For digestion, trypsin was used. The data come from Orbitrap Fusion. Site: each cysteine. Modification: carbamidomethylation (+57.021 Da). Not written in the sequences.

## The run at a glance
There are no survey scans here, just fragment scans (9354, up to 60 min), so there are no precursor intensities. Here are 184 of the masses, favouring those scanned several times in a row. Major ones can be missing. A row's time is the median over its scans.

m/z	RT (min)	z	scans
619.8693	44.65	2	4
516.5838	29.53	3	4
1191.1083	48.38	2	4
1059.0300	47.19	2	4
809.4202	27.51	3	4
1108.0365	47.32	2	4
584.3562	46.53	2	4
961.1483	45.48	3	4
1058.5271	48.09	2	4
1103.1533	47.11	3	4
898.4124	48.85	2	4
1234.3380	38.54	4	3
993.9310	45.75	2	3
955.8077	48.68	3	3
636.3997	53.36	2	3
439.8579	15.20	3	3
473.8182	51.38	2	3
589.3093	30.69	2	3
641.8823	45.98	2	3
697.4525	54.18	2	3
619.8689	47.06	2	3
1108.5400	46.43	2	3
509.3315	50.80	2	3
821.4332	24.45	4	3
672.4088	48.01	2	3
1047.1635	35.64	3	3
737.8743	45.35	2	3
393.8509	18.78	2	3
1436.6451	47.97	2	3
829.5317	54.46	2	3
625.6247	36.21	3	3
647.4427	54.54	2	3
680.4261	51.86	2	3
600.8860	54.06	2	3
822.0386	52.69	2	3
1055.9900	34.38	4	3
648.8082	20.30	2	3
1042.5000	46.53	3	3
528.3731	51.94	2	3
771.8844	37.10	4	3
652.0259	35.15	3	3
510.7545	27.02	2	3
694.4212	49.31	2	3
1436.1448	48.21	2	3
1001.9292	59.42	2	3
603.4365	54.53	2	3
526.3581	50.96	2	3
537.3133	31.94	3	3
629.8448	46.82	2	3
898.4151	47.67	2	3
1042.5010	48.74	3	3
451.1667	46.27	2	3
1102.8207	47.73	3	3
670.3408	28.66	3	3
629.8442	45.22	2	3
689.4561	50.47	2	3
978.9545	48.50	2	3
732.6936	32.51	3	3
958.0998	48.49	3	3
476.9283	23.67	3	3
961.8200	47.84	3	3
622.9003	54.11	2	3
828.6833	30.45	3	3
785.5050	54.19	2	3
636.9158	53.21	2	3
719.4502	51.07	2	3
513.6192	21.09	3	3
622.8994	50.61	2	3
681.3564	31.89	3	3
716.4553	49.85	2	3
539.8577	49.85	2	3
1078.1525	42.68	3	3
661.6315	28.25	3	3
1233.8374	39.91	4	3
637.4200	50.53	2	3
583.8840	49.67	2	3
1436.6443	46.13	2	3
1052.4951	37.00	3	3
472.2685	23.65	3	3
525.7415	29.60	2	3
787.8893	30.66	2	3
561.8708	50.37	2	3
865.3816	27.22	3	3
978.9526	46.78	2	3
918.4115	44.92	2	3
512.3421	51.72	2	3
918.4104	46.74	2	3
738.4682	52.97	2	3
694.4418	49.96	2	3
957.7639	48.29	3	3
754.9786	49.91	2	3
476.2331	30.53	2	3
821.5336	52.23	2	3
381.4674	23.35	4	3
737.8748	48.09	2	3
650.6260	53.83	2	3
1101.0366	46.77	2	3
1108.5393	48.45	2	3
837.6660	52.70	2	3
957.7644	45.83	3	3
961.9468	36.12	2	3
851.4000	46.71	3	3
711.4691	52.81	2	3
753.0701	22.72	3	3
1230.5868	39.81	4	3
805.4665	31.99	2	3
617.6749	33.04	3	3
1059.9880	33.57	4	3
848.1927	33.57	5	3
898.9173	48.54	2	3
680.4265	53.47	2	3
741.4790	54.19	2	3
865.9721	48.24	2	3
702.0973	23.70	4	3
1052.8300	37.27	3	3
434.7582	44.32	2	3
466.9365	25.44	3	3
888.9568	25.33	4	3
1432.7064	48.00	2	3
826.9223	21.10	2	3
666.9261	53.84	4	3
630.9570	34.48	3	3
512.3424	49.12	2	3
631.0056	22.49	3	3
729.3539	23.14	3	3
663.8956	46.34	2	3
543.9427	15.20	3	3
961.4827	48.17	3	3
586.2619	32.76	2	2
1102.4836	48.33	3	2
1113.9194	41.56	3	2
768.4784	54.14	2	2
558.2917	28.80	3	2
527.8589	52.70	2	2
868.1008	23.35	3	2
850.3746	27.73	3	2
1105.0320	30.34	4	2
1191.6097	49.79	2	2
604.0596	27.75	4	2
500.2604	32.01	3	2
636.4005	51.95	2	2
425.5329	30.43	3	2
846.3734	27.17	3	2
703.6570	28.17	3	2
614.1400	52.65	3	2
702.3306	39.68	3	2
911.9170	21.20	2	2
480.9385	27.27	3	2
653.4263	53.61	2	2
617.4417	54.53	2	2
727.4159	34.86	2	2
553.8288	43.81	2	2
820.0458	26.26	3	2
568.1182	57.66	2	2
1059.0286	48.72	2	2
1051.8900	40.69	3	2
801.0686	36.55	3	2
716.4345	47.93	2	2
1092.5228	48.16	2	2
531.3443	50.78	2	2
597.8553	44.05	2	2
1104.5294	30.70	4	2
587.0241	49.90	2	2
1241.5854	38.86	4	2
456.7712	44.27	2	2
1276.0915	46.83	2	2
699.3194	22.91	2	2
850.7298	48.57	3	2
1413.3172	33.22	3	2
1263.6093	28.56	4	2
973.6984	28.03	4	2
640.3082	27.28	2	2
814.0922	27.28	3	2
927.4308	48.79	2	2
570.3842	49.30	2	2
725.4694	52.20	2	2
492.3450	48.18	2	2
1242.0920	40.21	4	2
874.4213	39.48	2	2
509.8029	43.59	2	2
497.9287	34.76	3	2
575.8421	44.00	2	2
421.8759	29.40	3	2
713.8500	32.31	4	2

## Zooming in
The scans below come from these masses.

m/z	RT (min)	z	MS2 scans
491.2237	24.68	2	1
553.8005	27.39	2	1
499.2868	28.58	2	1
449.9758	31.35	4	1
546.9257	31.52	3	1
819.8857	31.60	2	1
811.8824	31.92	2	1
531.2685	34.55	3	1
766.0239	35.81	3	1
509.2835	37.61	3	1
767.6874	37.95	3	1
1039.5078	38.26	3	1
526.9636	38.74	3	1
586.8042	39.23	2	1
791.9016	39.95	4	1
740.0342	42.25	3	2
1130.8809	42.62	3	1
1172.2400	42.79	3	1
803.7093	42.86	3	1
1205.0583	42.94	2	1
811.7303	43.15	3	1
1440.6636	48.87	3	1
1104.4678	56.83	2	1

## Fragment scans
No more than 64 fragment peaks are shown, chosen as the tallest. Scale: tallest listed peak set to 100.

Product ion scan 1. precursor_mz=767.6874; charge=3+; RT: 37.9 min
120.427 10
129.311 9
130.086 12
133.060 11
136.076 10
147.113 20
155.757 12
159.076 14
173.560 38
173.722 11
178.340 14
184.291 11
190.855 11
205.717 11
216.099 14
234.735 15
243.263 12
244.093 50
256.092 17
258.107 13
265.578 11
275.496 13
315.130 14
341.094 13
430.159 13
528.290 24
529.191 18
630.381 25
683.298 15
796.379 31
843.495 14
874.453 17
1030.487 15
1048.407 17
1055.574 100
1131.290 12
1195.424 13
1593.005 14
Proposed peptide: DQADAADSADSAQPDNVEQLIK
Match confidence: 90%
Explained peaks:
mz,ion
130.09,y1-NH3
147.11,y1
159.08,int SA
216.10,a2
244.09,b2
258.11,int EQ
315.13,b3
430.16,b4
528.29,y9++
630.38,y5
683.30,int PDNVEQ
843.50,y7
1055.57,y9

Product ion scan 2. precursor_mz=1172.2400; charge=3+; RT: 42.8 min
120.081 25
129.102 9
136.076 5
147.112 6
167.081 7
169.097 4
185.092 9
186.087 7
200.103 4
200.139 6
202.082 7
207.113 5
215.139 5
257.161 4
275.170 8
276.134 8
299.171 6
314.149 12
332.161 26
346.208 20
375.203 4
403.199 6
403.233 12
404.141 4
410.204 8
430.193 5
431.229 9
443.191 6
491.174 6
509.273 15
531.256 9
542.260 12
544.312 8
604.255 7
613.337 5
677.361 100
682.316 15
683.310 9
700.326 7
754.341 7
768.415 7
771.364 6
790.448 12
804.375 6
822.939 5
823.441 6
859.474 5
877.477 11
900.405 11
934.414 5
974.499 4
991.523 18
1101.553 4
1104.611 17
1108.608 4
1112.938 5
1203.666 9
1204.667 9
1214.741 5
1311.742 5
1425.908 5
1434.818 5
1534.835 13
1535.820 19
Proposed peptide: ELGQSNAAESLSSDSN[Deamidated]IFQPSFVLNSLPAYAQK isolated at M+1
Match confidence: 65%
Alternative assignments: ELGQSNAAESLSSDSNIFQ[Deamidated]PSFVLNSLPAYAQK isolated at M+1, 15%; ELGQSNAAESLSSDSNIFQPSFVLNSLPAYAQK isolated at M+2, 5%
Either deamidation, or the instrument picked a heavier isotope.
Explained peaks (best match):
mz,ion
120.08,immonium F
129.10,y1-H2O
136.08,immonium Y
147.11,y1
167.08,int PS-H2O
169.10,int PA
185.09,int PS
186.09,int GQ
200.10,int AQ
202.08,int SN
215.14,a2
257.16,y2-H2O
275.17,y2
276.13,int FQ
299.17,int LGQ
314.15,int PSF-H2O
332.16,int PSF
346.21,y3
403.20,int PAYA
410.20,b4-H2O
431.23,int PSFV
509.27,y4
531.26,int PAYAQ
544.31,int PSFVL
677.36,y6
682.32,b7-H2O
683.31,b7-NH3
700.33,b7
754.34,b8-NH3
771.36,b8
790.45,y7
822.94,y15-H2O++
823.44,y15-NH3++
859.47,y8-H2O
877.48,y8
900.41,b9
974.50,y9-NH3
991.52,y9
1104.61,y10
1203.67,y11
1204.67,y11 isotope
1534.84,y14

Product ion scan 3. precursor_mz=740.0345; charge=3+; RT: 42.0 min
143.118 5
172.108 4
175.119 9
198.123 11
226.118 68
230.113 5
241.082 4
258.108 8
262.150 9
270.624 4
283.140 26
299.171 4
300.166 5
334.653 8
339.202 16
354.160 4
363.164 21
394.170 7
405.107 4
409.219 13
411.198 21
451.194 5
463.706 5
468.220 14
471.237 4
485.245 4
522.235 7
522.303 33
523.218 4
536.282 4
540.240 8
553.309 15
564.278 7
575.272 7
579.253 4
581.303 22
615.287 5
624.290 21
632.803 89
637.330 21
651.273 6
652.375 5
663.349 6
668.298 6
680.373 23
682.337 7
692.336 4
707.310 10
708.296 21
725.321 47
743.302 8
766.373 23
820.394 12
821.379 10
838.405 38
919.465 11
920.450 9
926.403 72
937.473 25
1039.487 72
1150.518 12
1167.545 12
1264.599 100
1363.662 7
Proposed peptide: QPM[Oxidation]PPGTRPKEPSRSYESR isolated at M+2
Match confidence: 20%
Alternative assignments: QPMPP[Oxidation]GTRPKEPSRSYESR isolated at M+2, 10%
The site of the modification is ambiguous.
Explained peaks (best match):
mz,ion
175.12,y1
198.12,a2
226.12,b2
262.15,y2
707.31,b7-H2O
708.30,b7-NH3
725.32,b7

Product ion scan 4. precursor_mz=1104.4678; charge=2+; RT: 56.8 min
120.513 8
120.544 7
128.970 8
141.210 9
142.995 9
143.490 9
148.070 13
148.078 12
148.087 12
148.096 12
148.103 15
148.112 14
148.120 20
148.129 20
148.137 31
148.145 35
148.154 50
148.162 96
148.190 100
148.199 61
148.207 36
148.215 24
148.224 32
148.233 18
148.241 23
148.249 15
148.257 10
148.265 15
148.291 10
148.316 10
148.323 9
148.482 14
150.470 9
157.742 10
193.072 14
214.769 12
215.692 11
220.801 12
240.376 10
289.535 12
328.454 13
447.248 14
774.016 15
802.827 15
Proposed peptide: unidentified

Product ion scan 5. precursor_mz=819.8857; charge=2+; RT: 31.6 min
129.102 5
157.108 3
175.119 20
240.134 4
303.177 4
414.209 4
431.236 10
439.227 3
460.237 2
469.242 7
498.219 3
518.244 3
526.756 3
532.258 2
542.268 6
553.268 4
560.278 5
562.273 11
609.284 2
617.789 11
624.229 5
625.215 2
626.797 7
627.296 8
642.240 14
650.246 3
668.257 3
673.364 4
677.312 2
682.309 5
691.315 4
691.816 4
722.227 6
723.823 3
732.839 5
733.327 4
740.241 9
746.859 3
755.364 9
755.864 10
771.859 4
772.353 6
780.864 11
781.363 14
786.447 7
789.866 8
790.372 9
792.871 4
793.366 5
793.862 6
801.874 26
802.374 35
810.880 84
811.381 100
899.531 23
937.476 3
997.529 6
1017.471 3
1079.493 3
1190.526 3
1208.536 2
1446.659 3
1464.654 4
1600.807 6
Proposed peptide: EKEEADLLLEQQR and a calcium ion in place of two protons (+37.947 Da), position not fixed by the fragments
Match confidence: 90%
Explained peaks:
mz,ion
157.11,y1-H2O
175.12,y1
240.13,b2-H2O
303.18,y2
414.21,y3-NH3
431.24,y3
498.22,b4-H2O
518.24,y8-NH3++
526.76,y8++
542.27,y4-H2O
553.27,y9-H2O++
560.28,y4
562.27,y9++
617.79,y10-H2O++
626.80,y10++
627.30,y10++ isotope
673.36,y5
682.31,y11-H2O++
691.32,y11++
691.82,y11++ isotope
722.23,b6-H2O
723.82,b12-H2O++
740.24,b6
755.36,y12++
755.86,y12++ isotope
786.45,y6
810.88,prec-H2O++
811.38,prec-H2O++ isotope
899.53,y7
1079.49,b9
1190.53,b10-H2O
1208.54,b10
1464.65,b12

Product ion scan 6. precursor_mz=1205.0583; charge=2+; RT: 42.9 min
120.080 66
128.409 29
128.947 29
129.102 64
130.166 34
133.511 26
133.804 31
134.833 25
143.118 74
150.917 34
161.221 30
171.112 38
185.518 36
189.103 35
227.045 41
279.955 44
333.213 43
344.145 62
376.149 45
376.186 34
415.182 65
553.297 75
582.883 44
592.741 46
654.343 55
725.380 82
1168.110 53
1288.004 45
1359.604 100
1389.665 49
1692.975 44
Proposed peptide: AVEDLDFFIGDEAFDATGYSVK
Match confidence: 90%
Explained peaks:
mz,ion
120.08,immonium F
129.10,y1-H2O
143.12,a2
171.11,b2
333.21,y3
344.15,int VED
376.19,int LDF
415.18,b4
553.30,y5
654.34,y6
725.38,y7
1359.60,y13

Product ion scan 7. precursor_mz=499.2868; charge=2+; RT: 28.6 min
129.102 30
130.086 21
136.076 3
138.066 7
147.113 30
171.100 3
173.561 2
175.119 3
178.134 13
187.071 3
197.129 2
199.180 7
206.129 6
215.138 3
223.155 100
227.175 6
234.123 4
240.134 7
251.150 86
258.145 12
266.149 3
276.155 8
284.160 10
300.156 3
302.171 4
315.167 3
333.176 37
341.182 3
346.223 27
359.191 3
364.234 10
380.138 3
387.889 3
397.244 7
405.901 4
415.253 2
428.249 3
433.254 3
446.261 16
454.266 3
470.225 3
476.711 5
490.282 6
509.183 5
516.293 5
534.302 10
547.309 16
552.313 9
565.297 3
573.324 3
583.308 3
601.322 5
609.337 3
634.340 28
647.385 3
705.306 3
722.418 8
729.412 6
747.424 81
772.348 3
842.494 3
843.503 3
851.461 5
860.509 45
Proposed peptide: HLLSTLGEK
Match confidence: 99%
Explained peaks:
mz,ion
129.10,y1-H2O
130.09,y1-NH3
147.11,y1
187.07,int GE
197.13,int TL-H2O
199.18,int LL-CO
215.14,int TL
223.16,a2
227.18,int LL
251.15,b2
258.15,y2-H2O
276.16,y2
284.16,int LST-H2O
300.16,int LGE
302.17,int LST
315.17,y3-H2O
333.18,y3
346.22,b3-H2O
359.19,int STLG
364.23,b3
415.25,int LLST
428.25,y4-H2O
433.25,b4-H2O
446.26,y4
490.28,prec-H2O++
534.30,b5-H2O
547.31,y5
552.31,b5
634.34,y6
647.39,b6-H2O
722.42,b7
729.41,y7-H2O
747.42,y7
842.49,y8-H2O
851.46,b8
860.51,y8

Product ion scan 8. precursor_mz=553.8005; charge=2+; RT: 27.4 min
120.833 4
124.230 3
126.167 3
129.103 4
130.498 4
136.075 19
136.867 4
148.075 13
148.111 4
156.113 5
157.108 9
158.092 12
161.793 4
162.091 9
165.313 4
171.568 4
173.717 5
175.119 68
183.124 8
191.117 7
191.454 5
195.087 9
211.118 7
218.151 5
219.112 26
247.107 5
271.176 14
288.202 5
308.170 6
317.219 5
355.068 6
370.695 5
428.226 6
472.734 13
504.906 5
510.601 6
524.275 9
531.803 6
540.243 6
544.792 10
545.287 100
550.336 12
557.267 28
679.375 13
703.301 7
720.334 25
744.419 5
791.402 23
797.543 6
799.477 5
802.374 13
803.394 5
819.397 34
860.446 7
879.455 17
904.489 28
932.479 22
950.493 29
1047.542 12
Proposed peptide: RAAEEYVLR
Match confidence: 99%
Explained peaks:
mz,ion
136.08,immonium Y
157.11,y1-H2O
158.09,y1-NH3
175.12,y1
211.12,b2-NH3
271.18,y2-NH3
288.20,y2
428.23,b4
540.24,b5-NH3
544.79,prec-H2O++
545.29,prec-NH3++
550.34,y4
557.27,b5
679.38,y5
703.30,b6-NH3
720.33,b6
791.40,a7
802.37,b7-NH3
819.40,b7
879.46,y7
904.49,a8
932.48,b8
950.49,y8

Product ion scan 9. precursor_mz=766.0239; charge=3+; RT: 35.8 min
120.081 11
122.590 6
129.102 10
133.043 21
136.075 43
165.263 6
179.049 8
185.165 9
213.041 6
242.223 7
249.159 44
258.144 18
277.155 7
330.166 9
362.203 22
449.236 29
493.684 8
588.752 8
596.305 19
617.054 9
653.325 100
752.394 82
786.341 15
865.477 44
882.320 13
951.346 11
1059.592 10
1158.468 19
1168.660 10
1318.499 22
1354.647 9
Proposed peptide: YINEHEQEDCLLVGFSSQK
Match confidence: 99%
Explained peaks:
mz,ion
120.08,immonium F
129.10,y1-H2O
133.04,immonium C(cam)
136.08,immonium Y
249.16,a2
258.14,y2-NH3
277.16,b2
362.20,y3
449.24,y4
596.31,y5
653.33,y6
752.39,y7
786.34,b6
865.48,y8
1158.47,b9
1318.50,b10

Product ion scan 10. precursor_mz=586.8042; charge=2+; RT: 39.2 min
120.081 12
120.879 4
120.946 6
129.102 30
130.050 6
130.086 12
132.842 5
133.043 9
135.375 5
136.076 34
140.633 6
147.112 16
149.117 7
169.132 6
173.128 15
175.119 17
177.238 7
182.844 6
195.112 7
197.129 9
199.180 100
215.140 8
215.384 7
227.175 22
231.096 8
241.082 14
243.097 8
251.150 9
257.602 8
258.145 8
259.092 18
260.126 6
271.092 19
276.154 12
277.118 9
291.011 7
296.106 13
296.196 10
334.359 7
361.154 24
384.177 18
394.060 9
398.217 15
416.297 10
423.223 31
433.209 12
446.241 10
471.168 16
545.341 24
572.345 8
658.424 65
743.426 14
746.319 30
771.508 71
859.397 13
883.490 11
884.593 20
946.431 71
Proposed peptide: LISICYFEK
Match confidence: 99%
Explained peaks:
mz,ion
120.08,immonium F
129.10,y1-H2O
130.09,y1-NH3
133.04,immonium C(cam)
136.08,immonium Y
147.11,y1
199.18,a2
227.18,b2
258.15,y2-H2O
276.15,y2
296.20,b3-H2O
361.15,int SIC
423.22,y3
471.17,int CYF
746.32,y5
859.40,y6
946.43,y7

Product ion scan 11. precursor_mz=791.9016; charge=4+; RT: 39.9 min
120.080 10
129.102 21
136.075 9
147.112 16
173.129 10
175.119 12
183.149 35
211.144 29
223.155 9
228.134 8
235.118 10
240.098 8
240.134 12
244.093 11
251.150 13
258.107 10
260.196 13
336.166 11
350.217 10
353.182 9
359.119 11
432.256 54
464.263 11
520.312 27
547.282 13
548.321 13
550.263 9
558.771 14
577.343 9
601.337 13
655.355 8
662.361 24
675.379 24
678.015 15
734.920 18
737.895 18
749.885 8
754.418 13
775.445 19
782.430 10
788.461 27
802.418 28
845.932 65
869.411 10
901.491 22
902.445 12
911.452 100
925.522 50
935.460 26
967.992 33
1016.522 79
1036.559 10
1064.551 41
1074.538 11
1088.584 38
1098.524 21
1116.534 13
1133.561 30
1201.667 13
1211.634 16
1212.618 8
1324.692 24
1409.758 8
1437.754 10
Proposed peptide: TPHLVNLNEDPLMSECLLYHIKDGVTR
Match confidence: 99%
Explained peaks:
mz,ion
136.08,immonium Y
175.12,y1
183.15,int PL-CO
211.14,int PL
223.16,int HL-CO
228.13,int NL
235.12,int PH
244.09,int NE
251.15,int HL
336.17,b3
350.22,int HLV
359.12,int NED
432.26,y4
464.26,int HLVN
547.28,y5
548.32,b5
558.77,b10-NH3++
601.34,y10++
662.36,b6
675.38,y6
678.02,y17+++
737.90,y12++
775.45,b7
788.46,y7
802.42,y13++
845.93,y14++
902.45,y15-H2O++
911.45,y15++
925.52,y8
967.99,y16++
1016.52,y17++
1088.58,y9
1116.53,b10-NH3
1133.56,b10
1201.67,y10

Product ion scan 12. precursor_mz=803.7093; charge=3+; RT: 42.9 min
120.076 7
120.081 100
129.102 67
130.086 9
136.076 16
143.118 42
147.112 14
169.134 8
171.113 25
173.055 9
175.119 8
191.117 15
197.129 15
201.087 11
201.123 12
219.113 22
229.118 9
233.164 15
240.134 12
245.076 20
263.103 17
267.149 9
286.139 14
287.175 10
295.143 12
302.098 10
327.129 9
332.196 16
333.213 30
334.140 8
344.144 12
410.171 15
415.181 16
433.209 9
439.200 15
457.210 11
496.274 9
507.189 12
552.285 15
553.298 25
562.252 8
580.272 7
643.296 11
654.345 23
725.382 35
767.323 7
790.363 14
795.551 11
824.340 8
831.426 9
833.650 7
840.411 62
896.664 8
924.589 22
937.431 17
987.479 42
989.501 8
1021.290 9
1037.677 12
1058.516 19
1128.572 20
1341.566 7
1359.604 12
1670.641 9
Same neutral mass as scan 6, at another charge and at about the same time. The peaks in common include that scan's b2, b4, y3, y5, y6, y7 and y13.
Proposed peptide: AVEDLDFFIGDEAFDATGYSVK
Match confidence: 99%
Explained peaks:
mz,ion
120.08,immonium F
129.10,y1-H2O
130.09,y1-NH3
136.08,immonium Y
143.12,a2
147.11,y1
171.11,b2
173.06,int GD
191.12,int AF-CO
201.09,int EA
201.12,int VE-CO
219.11,int AF
229.12,int VE
245.08,int ED
263.10,int DF
267.15,int FF-CO
286.14,int IGD
295.14,int FF
302.10,int GDE
333.21,y3
334.14,int AFD
344.14,int VED
410.17,int DFF
415.18,b4
433.21,int FIGD
496.27,y4
553.30,y5
643.30,b6
654.35,y6
725.38,y7
790.36,b7
840.41,y8
937.43,b8
987.48,y9
1058.52,y10
1359.60,y13

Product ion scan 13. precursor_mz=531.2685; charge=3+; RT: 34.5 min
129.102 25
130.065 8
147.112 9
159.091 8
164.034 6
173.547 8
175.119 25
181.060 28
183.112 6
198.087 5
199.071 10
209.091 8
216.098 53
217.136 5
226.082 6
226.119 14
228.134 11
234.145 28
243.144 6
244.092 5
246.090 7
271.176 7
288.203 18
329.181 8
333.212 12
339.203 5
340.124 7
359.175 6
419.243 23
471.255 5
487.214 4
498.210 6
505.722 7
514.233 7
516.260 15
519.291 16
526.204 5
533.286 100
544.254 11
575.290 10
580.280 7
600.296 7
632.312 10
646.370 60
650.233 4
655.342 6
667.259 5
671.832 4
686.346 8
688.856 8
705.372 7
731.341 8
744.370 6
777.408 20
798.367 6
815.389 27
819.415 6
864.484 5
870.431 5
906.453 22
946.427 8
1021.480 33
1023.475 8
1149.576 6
Proposed peptide: SQLNKDEMLNMIR
Match confidence: 99%
Explained peaks:
mz,ion
175.12,y1
198.09,b2-H2O
199.07,b2-NH3
216.10,b2
228.13,int LN
243.14,int NK
246.09,int NM
271.18,y2-NH3
288.20,y2
329.18,b3
359.18,int MLN
419.24,y3
471.26,int LNKD
487.21,int NKDE
516.26,y4-NH3
533.29,y4
575.29,y9++
632.31,y10++
646.37,y5
686.35,b6
688.86,y11++
744.37,y12-NH3++
777.41,y6
798.37,b7-NH3
815.39,b7
906.45,y7
946.43,b8
1021.48,y8
1149.58,y9

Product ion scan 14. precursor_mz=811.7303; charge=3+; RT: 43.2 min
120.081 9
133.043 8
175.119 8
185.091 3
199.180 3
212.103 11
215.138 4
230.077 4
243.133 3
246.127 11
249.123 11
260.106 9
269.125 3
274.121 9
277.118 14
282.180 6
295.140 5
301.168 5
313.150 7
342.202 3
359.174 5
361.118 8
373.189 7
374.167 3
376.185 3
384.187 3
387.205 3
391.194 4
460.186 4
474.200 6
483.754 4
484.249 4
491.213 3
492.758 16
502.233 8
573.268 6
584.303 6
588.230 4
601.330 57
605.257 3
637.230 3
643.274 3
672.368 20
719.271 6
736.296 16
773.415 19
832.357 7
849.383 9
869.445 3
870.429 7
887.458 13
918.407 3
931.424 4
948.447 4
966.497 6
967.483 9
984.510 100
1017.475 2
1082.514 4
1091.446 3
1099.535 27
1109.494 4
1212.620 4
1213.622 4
Proposed peptide: FEVDNMIVCLIDPNTAPLSER
Match confidence: 99%
Explained peaks:
mz,ion
120.08,immonium F
133.04,immonium C(cam)
175.12,y1
212.10,int PN
230.08,int DN
246.13,int CL-CO
249.12,a2
260.11,int VC
274.12,int CL
277.12,b2
282.18,int APL
295.14,int PNT-H2O
301.17,y5++
313.15,int PNT
342.20,int LID
359.17,int NMI
361.12,int DNM
373.19,int IVC
374.17,y3-NH3
376.19,b3
384.19,int PNTA
387.21,int CLI
391.19,y3
460.19,int VDNM
474.20,int DNMI
483.75,y9-H2O++
484.25,y9-NH3++
491.21,b4
492.76,y9++
502.23,int CLID
584.30,y5-NH3
588.23,b5-NH3
601.33,y5
605.26,b5
672.37,y6
719.27,b6-NH3
736.30,b6
773.42,y7
832.36,b7-NH3
849.38,b7
869.45,y8-H2O
870.43,y8-NH3
887.46,y8
931.42,b8-NH3
948.45,b8
966.50,y9-H2O
967.48,y9-NH3
984.51,y9
1082.51,y10-NH3
1091.45,b9-NH3
1099.54,y10
1212.62,y11
1213.62,y11 isotope

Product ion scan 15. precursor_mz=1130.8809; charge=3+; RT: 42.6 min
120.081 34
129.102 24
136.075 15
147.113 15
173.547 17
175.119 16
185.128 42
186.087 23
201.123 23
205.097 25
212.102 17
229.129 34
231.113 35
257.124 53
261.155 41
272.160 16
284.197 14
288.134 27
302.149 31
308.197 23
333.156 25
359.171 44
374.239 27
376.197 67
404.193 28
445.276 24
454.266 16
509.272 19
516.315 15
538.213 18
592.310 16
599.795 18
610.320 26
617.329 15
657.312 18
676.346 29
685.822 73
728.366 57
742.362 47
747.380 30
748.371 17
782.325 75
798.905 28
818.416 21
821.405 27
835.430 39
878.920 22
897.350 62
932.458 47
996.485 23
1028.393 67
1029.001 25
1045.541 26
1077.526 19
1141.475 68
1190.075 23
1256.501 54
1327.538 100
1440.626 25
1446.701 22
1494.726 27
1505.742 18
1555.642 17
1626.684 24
Proposed peptide: FGAGAPPLSNTPGAPHEDGLLCWINAACAALNK
Match confidence: 90%
Explained peaks:
mz,ion
120.08,immonium F
129.10,y1-H2O
147.11,y1
186.09,int GAG
205.10,b2
257.12,int NAA
261.16,y2
284.20,int GLL
308.20,int PPL
333.16,b4
374.24,y3
376.20,a5
404.19,b5
445.28,y4
509.27,int PPLSN
516.32,y5
610.32,int PPLSNT
676.35,y6
747.38,y7
818.42,y8
932.46,y9
996.49,b11-NH3
1045.54,y10

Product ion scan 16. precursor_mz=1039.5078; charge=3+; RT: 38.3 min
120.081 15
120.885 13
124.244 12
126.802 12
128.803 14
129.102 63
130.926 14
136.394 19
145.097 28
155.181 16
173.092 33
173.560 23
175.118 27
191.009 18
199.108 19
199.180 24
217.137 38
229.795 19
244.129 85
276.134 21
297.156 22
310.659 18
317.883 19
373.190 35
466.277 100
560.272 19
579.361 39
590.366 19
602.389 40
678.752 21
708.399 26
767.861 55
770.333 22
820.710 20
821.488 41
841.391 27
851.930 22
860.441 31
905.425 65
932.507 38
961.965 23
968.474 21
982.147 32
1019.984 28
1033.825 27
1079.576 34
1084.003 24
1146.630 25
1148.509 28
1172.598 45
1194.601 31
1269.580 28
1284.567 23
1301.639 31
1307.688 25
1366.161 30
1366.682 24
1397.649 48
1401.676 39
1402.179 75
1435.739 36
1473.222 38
Proposed peptide: no confident match

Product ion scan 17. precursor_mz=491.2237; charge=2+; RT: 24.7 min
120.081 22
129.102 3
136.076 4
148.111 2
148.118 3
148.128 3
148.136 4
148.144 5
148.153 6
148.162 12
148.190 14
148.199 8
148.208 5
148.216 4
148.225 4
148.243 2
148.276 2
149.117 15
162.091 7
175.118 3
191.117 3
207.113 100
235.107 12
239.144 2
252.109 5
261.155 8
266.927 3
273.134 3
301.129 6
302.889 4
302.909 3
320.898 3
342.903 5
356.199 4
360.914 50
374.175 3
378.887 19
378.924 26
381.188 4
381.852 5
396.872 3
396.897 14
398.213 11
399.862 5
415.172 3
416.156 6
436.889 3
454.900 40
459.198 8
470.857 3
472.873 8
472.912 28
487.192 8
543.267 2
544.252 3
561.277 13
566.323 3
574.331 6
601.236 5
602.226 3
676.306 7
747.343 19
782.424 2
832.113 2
Proposed peptide: SFADYHNK
Match confidence: 98%
Explained peaks:
mz,ion
120.08,immonium F
129.10,y1-H2O
136.08,immonium Y
207.11,a2
235.11,b2
261.16,y2
374.18,y6++
381.19,y3-NH3
398.21,y3
415.17,int YHN
416.16,int DYH
487.19,int ADYH
543.27,y4-H2O
544.25,y4-NH3
561.28,y4
676.31,y5
747.34,y6

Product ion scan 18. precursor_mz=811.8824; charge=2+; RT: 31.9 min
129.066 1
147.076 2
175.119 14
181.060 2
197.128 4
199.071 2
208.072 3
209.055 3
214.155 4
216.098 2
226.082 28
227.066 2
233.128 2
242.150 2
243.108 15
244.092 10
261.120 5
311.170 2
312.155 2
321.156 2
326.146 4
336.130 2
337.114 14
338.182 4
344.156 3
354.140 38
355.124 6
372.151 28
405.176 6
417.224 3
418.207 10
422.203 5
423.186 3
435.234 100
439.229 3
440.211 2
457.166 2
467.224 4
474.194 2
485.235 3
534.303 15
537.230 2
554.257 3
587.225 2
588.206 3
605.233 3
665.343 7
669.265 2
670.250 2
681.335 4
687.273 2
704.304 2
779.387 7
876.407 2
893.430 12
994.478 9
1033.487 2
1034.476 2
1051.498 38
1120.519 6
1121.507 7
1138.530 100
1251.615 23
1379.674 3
Proposed peptide: ENQISGTNNMVPYR
Match confidence: 99%
Explained peaks:
mz,ion
175.12,y1
197.13,int VP
214.16,int QI-CO
216.10,a2
226.08,b2-H2O
227.07,b2-NH3
242.15,int QI
243.11,int NQ
244.09,b2
321.16,y2-NH3
338.18,y2
344.16,a3
354.14,b3-H2O
355.12,b3-NH3
372.15,b3
417.22,y3-H2O
418.21,y3-NH3
435.23,y3
467.22,b4-H2O
485.24,b4
534.30,y4
554.26,b5-H2O
665.34,y5
681.34,y12-H2O++
779.39,y6
876.41,y7-NH3
893.43,y7
994.48,y8
1033.49,y9-H2O
1034.48,y9-NH3
1051.50,y9
1120.52,y10-H2O
1121.51,y10-NH3
1138.53,y10
1251.62,y11
1379.67,y12

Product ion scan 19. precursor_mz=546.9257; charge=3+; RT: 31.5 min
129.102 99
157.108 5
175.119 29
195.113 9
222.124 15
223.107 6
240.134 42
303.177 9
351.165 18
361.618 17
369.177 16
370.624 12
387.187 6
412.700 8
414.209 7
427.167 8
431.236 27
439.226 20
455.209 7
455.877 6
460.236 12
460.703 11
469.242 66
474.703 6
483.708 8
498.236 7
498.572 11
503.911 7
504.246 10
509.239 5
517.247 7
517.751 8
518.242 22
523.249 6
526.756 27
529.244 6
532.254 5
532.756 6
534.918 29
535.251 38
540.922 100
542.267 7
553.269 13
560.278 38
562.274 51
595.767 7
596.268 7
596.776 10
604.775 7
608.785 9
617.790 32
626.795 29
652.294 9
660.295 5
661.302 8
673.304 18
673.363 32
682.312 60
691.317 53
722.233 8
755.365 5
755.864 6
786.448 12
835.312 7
The same neutral mass as scan 5, at another charge and at about the same time. Shared peaks include that scan's y4, y5, y6, y8++, y9++, y10++, y11++ and y12++.
Proposed peptide: EKEEADLLLEQQR, carrying a calcium ion in place of two protons (+37.947 Da) at an undetermined site
Match confidence: 90%
Explained peaks:
mz,ion
157.11,y1-H2O
175.12,y1
240.13,b2-H2O
303.18,y2
361.62,b6-H2O++
369.18,b3-H2O
370.62,b6++
387.19,b3
414.21,y3-NH3
427.17,b7++
431.24,y3
474.70,b8-H2O++
483.71,b8++
503.91,y12+++
504.25,y12+++ isotope
517.75,y8-H2O++
518.24,y8-NH3++
526.76,y8++
540.92,prec-H2O+++
542.27,y4-H2O
553.27,y9-H2O++
560.28,y4
562.27,y9++
595.77,b10-H2O++
596.27,b10-H2O++ isotope
604.78,b10++
617.79,y10-H2O++
626.80,y10++
673.36,y5
682.31,y11-H2O++
691.32,y11++
722.23,b6-H2O
755.37,y12++
755.86,y12++ isotope
786.45,y6
835.31,b7-H2O

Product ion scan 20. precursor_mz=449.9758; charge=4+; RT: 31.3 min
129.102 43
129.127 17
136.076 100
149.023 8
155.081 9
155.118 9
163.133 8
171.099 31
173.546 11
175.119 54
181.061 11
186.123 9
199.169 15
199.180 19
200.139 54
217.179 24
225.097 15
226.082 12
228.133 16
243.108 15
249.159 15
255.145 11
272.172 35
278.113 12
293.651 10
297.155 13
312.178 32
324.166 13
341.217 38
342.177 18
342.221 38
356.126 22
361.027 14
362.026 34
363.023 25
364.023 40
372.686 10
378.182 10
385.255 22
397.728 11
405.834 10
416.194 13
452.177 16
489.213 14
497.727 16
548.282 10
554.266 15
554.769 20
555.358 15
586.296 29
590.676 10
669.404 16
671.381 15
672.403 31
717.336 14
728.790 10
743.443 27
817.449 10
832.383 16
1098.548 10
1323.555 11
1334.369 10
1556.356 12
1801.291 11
Proposed peptide: QNVYAILYNMHHHR isolated at M+1
Match confidence: 99%
Explained peaks:
mz,ion
136.08,immonium Y
175.12,y1
225.10,b2-H2O
226.08,b2-NH3
243.11,b2
293.65,y4++
312.18,y2
324.17,b3-H2O
342.18,b3
416.19,y6++
489.21,y7-NH3++
497.73,y7++
554.27,y8++
554.77,y8++ isotope
586.30,y4
717.34,y5

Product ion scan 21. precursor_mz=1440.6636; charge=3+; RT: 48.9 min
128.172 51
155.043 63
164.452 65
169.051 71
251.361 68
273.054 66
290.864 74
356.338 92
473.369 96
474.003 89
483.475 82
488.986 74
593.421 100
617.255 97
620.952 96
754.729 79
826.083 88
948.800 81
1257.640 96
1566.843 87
Proposed peptide: no confident match

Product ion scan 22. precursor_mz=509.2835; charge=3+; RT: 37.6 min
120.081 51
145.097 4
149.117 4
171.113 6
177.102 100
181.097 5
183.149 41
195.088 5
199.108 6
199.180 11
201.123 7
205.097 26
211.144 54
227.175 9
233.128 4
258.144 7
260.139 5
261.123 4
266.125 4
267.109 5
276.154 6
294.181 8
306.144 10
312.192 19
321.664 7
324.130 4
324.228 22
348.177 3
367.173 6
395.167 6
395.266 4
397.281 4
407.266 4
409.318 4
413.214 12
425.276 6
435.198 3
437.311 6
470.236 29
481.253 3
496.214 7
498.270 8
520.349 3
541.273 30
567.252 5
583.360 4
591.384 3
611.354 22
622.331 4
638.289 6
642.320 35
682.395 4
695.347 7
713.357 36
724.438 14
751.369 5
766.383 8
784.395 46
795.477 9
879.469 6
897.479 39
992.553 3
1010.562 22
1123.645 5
Proposed peptide: GFTPLILAATAGHEK
Match confidence: 99%
Explained peaks:
mz,ion
120.08,immonium F
171.11,int TP-CO
177.10,a2
181.10,int TP-H2O
183.15,int PL-CO
195.09,int GH
199.11,int TP
199.18,int LI-CO
205.10,b2
211.14,int PL
227.18,int LI
258.14,y2-H2O
266.13,int AGH
267.11,int HE
276.15,y2
294.18,int TPL-H2O
306.14,b3
312.19,int TPL
321.66,y6++
324.13,int GHE
324.23,int PLI
348.18,y7-H2O++
367.17,int TAGH
395.17,int AGHE
413.21,y3
425.28,int TPLI
437.31,int PLIL
470.24,y4
498.27,b5-H2O
541.27,y5
611.35,b6-H2O
642.32,y6
695.35,y7-H2O
713.36,y7
724.44,b7-H2O
766.38,y8-H2O
784.40,y8
795.48,b8-H2O
879.47,y9-H2O
897.48,y9
992.55,y10-H2O
1010.56,y10
1123.65,y11

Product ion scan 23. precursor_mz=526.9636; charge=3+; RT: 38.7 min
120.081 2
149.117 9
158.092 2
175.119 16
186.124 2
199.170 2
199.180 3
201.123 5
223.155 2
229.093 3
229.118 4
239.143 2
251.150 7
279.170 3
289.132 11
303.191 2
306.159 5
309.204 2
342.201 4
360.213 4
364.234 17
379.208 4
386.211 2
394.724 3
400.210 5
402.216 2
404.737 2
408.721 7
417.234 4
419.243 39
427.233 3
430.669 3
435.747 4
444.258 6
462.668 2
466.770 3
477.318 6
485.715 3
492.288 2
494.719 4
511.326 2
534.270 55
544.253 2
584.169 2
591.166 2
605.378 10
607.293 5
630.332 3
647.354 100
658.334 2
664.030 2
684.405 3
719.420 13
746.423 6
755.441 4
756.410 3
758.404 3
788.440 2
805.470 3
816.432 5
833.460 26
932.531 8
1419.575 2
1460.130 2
Proposed peptide: LIHLQNNVLDIMR
Match confidence: 99%
Explained peaks:
mz,ion
158.09,y1-NH3
175.12,y1
199.18,a2
201.12,int LD-CO
223.16,int IH-CO
229.09,int NN
229.12,int LD
251.15,int IH
289.13,y2-NH3
303.19,b5++
306.16,y2
342.20,int LDI
360.21,b6++
364.23,b3
379.21,int HLQ
402.22,y3-NH3
408.72,b7-NH3++
417.23,b7++
419.24,y3
466.77,b8++
477.32,b4
534.27,y4
605.38,b5
630.33,y5-NH3
647.35,y5
719.42,b6
746.42,y6
805.47,a7
816.43,b7-NH3
833.46,b7
932.53,b8

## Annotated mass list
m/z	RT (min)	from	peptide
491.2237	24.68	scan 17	SFADYHNK
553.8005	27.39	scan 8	RAAEEYVLR
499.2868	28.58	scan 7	HLLSTLGEK
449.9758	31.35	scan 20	QNVYAILYNMHHHR isolated at M+1
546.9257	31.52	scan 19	EKEEADLLLEQQR with a calcium ion in place of two protons (+37.947 Da) (unlocalised)
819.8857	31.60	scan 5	EKEEADLLLEQQR + a calcium ion in place of two protons (+37.947 Da) (site open)
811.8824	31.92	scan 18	ENQISGTNNMVPYR
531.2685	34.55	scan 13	SQLNKDEMLNMIR
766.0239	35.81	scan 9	YINEHEQEDCLLVGFSSQK
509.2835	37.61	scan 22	GFTPLILAATAGHEK
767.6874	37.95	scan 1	DQADAADSADSAQPDNVEQLIK
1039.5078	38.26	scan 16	no label
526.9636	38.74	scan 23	LIHLQNNVLDIMR
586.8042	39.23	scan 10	LISICYFEK
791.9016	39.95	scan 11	TPHLVNLNEDPLMSECLLYHIKDGVTR
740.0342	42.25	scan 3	QPM[Oxidation]PPGTRPKEPSRSYESR isolated at M+2 (only a guess)
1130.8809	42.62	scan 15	FGAGAPPLSNTPGAPHEDGLLCWINAACAALNK
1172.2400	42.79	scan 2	ELGQSNAAESLSSDSN[Deamidated]IFQPSFVLNSLPAYAQK isolated at M+1 (uncertain)
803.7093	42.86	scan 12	AVEDLDFFIGDEAFDATGYSVK
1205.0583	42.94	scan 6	AVEDLDFFIGDEAFDATGYSVK
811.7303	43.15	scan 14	FEVDNMIVCLIDPNTAPLSER
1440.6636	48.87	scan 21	no label
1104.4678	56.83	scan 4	no label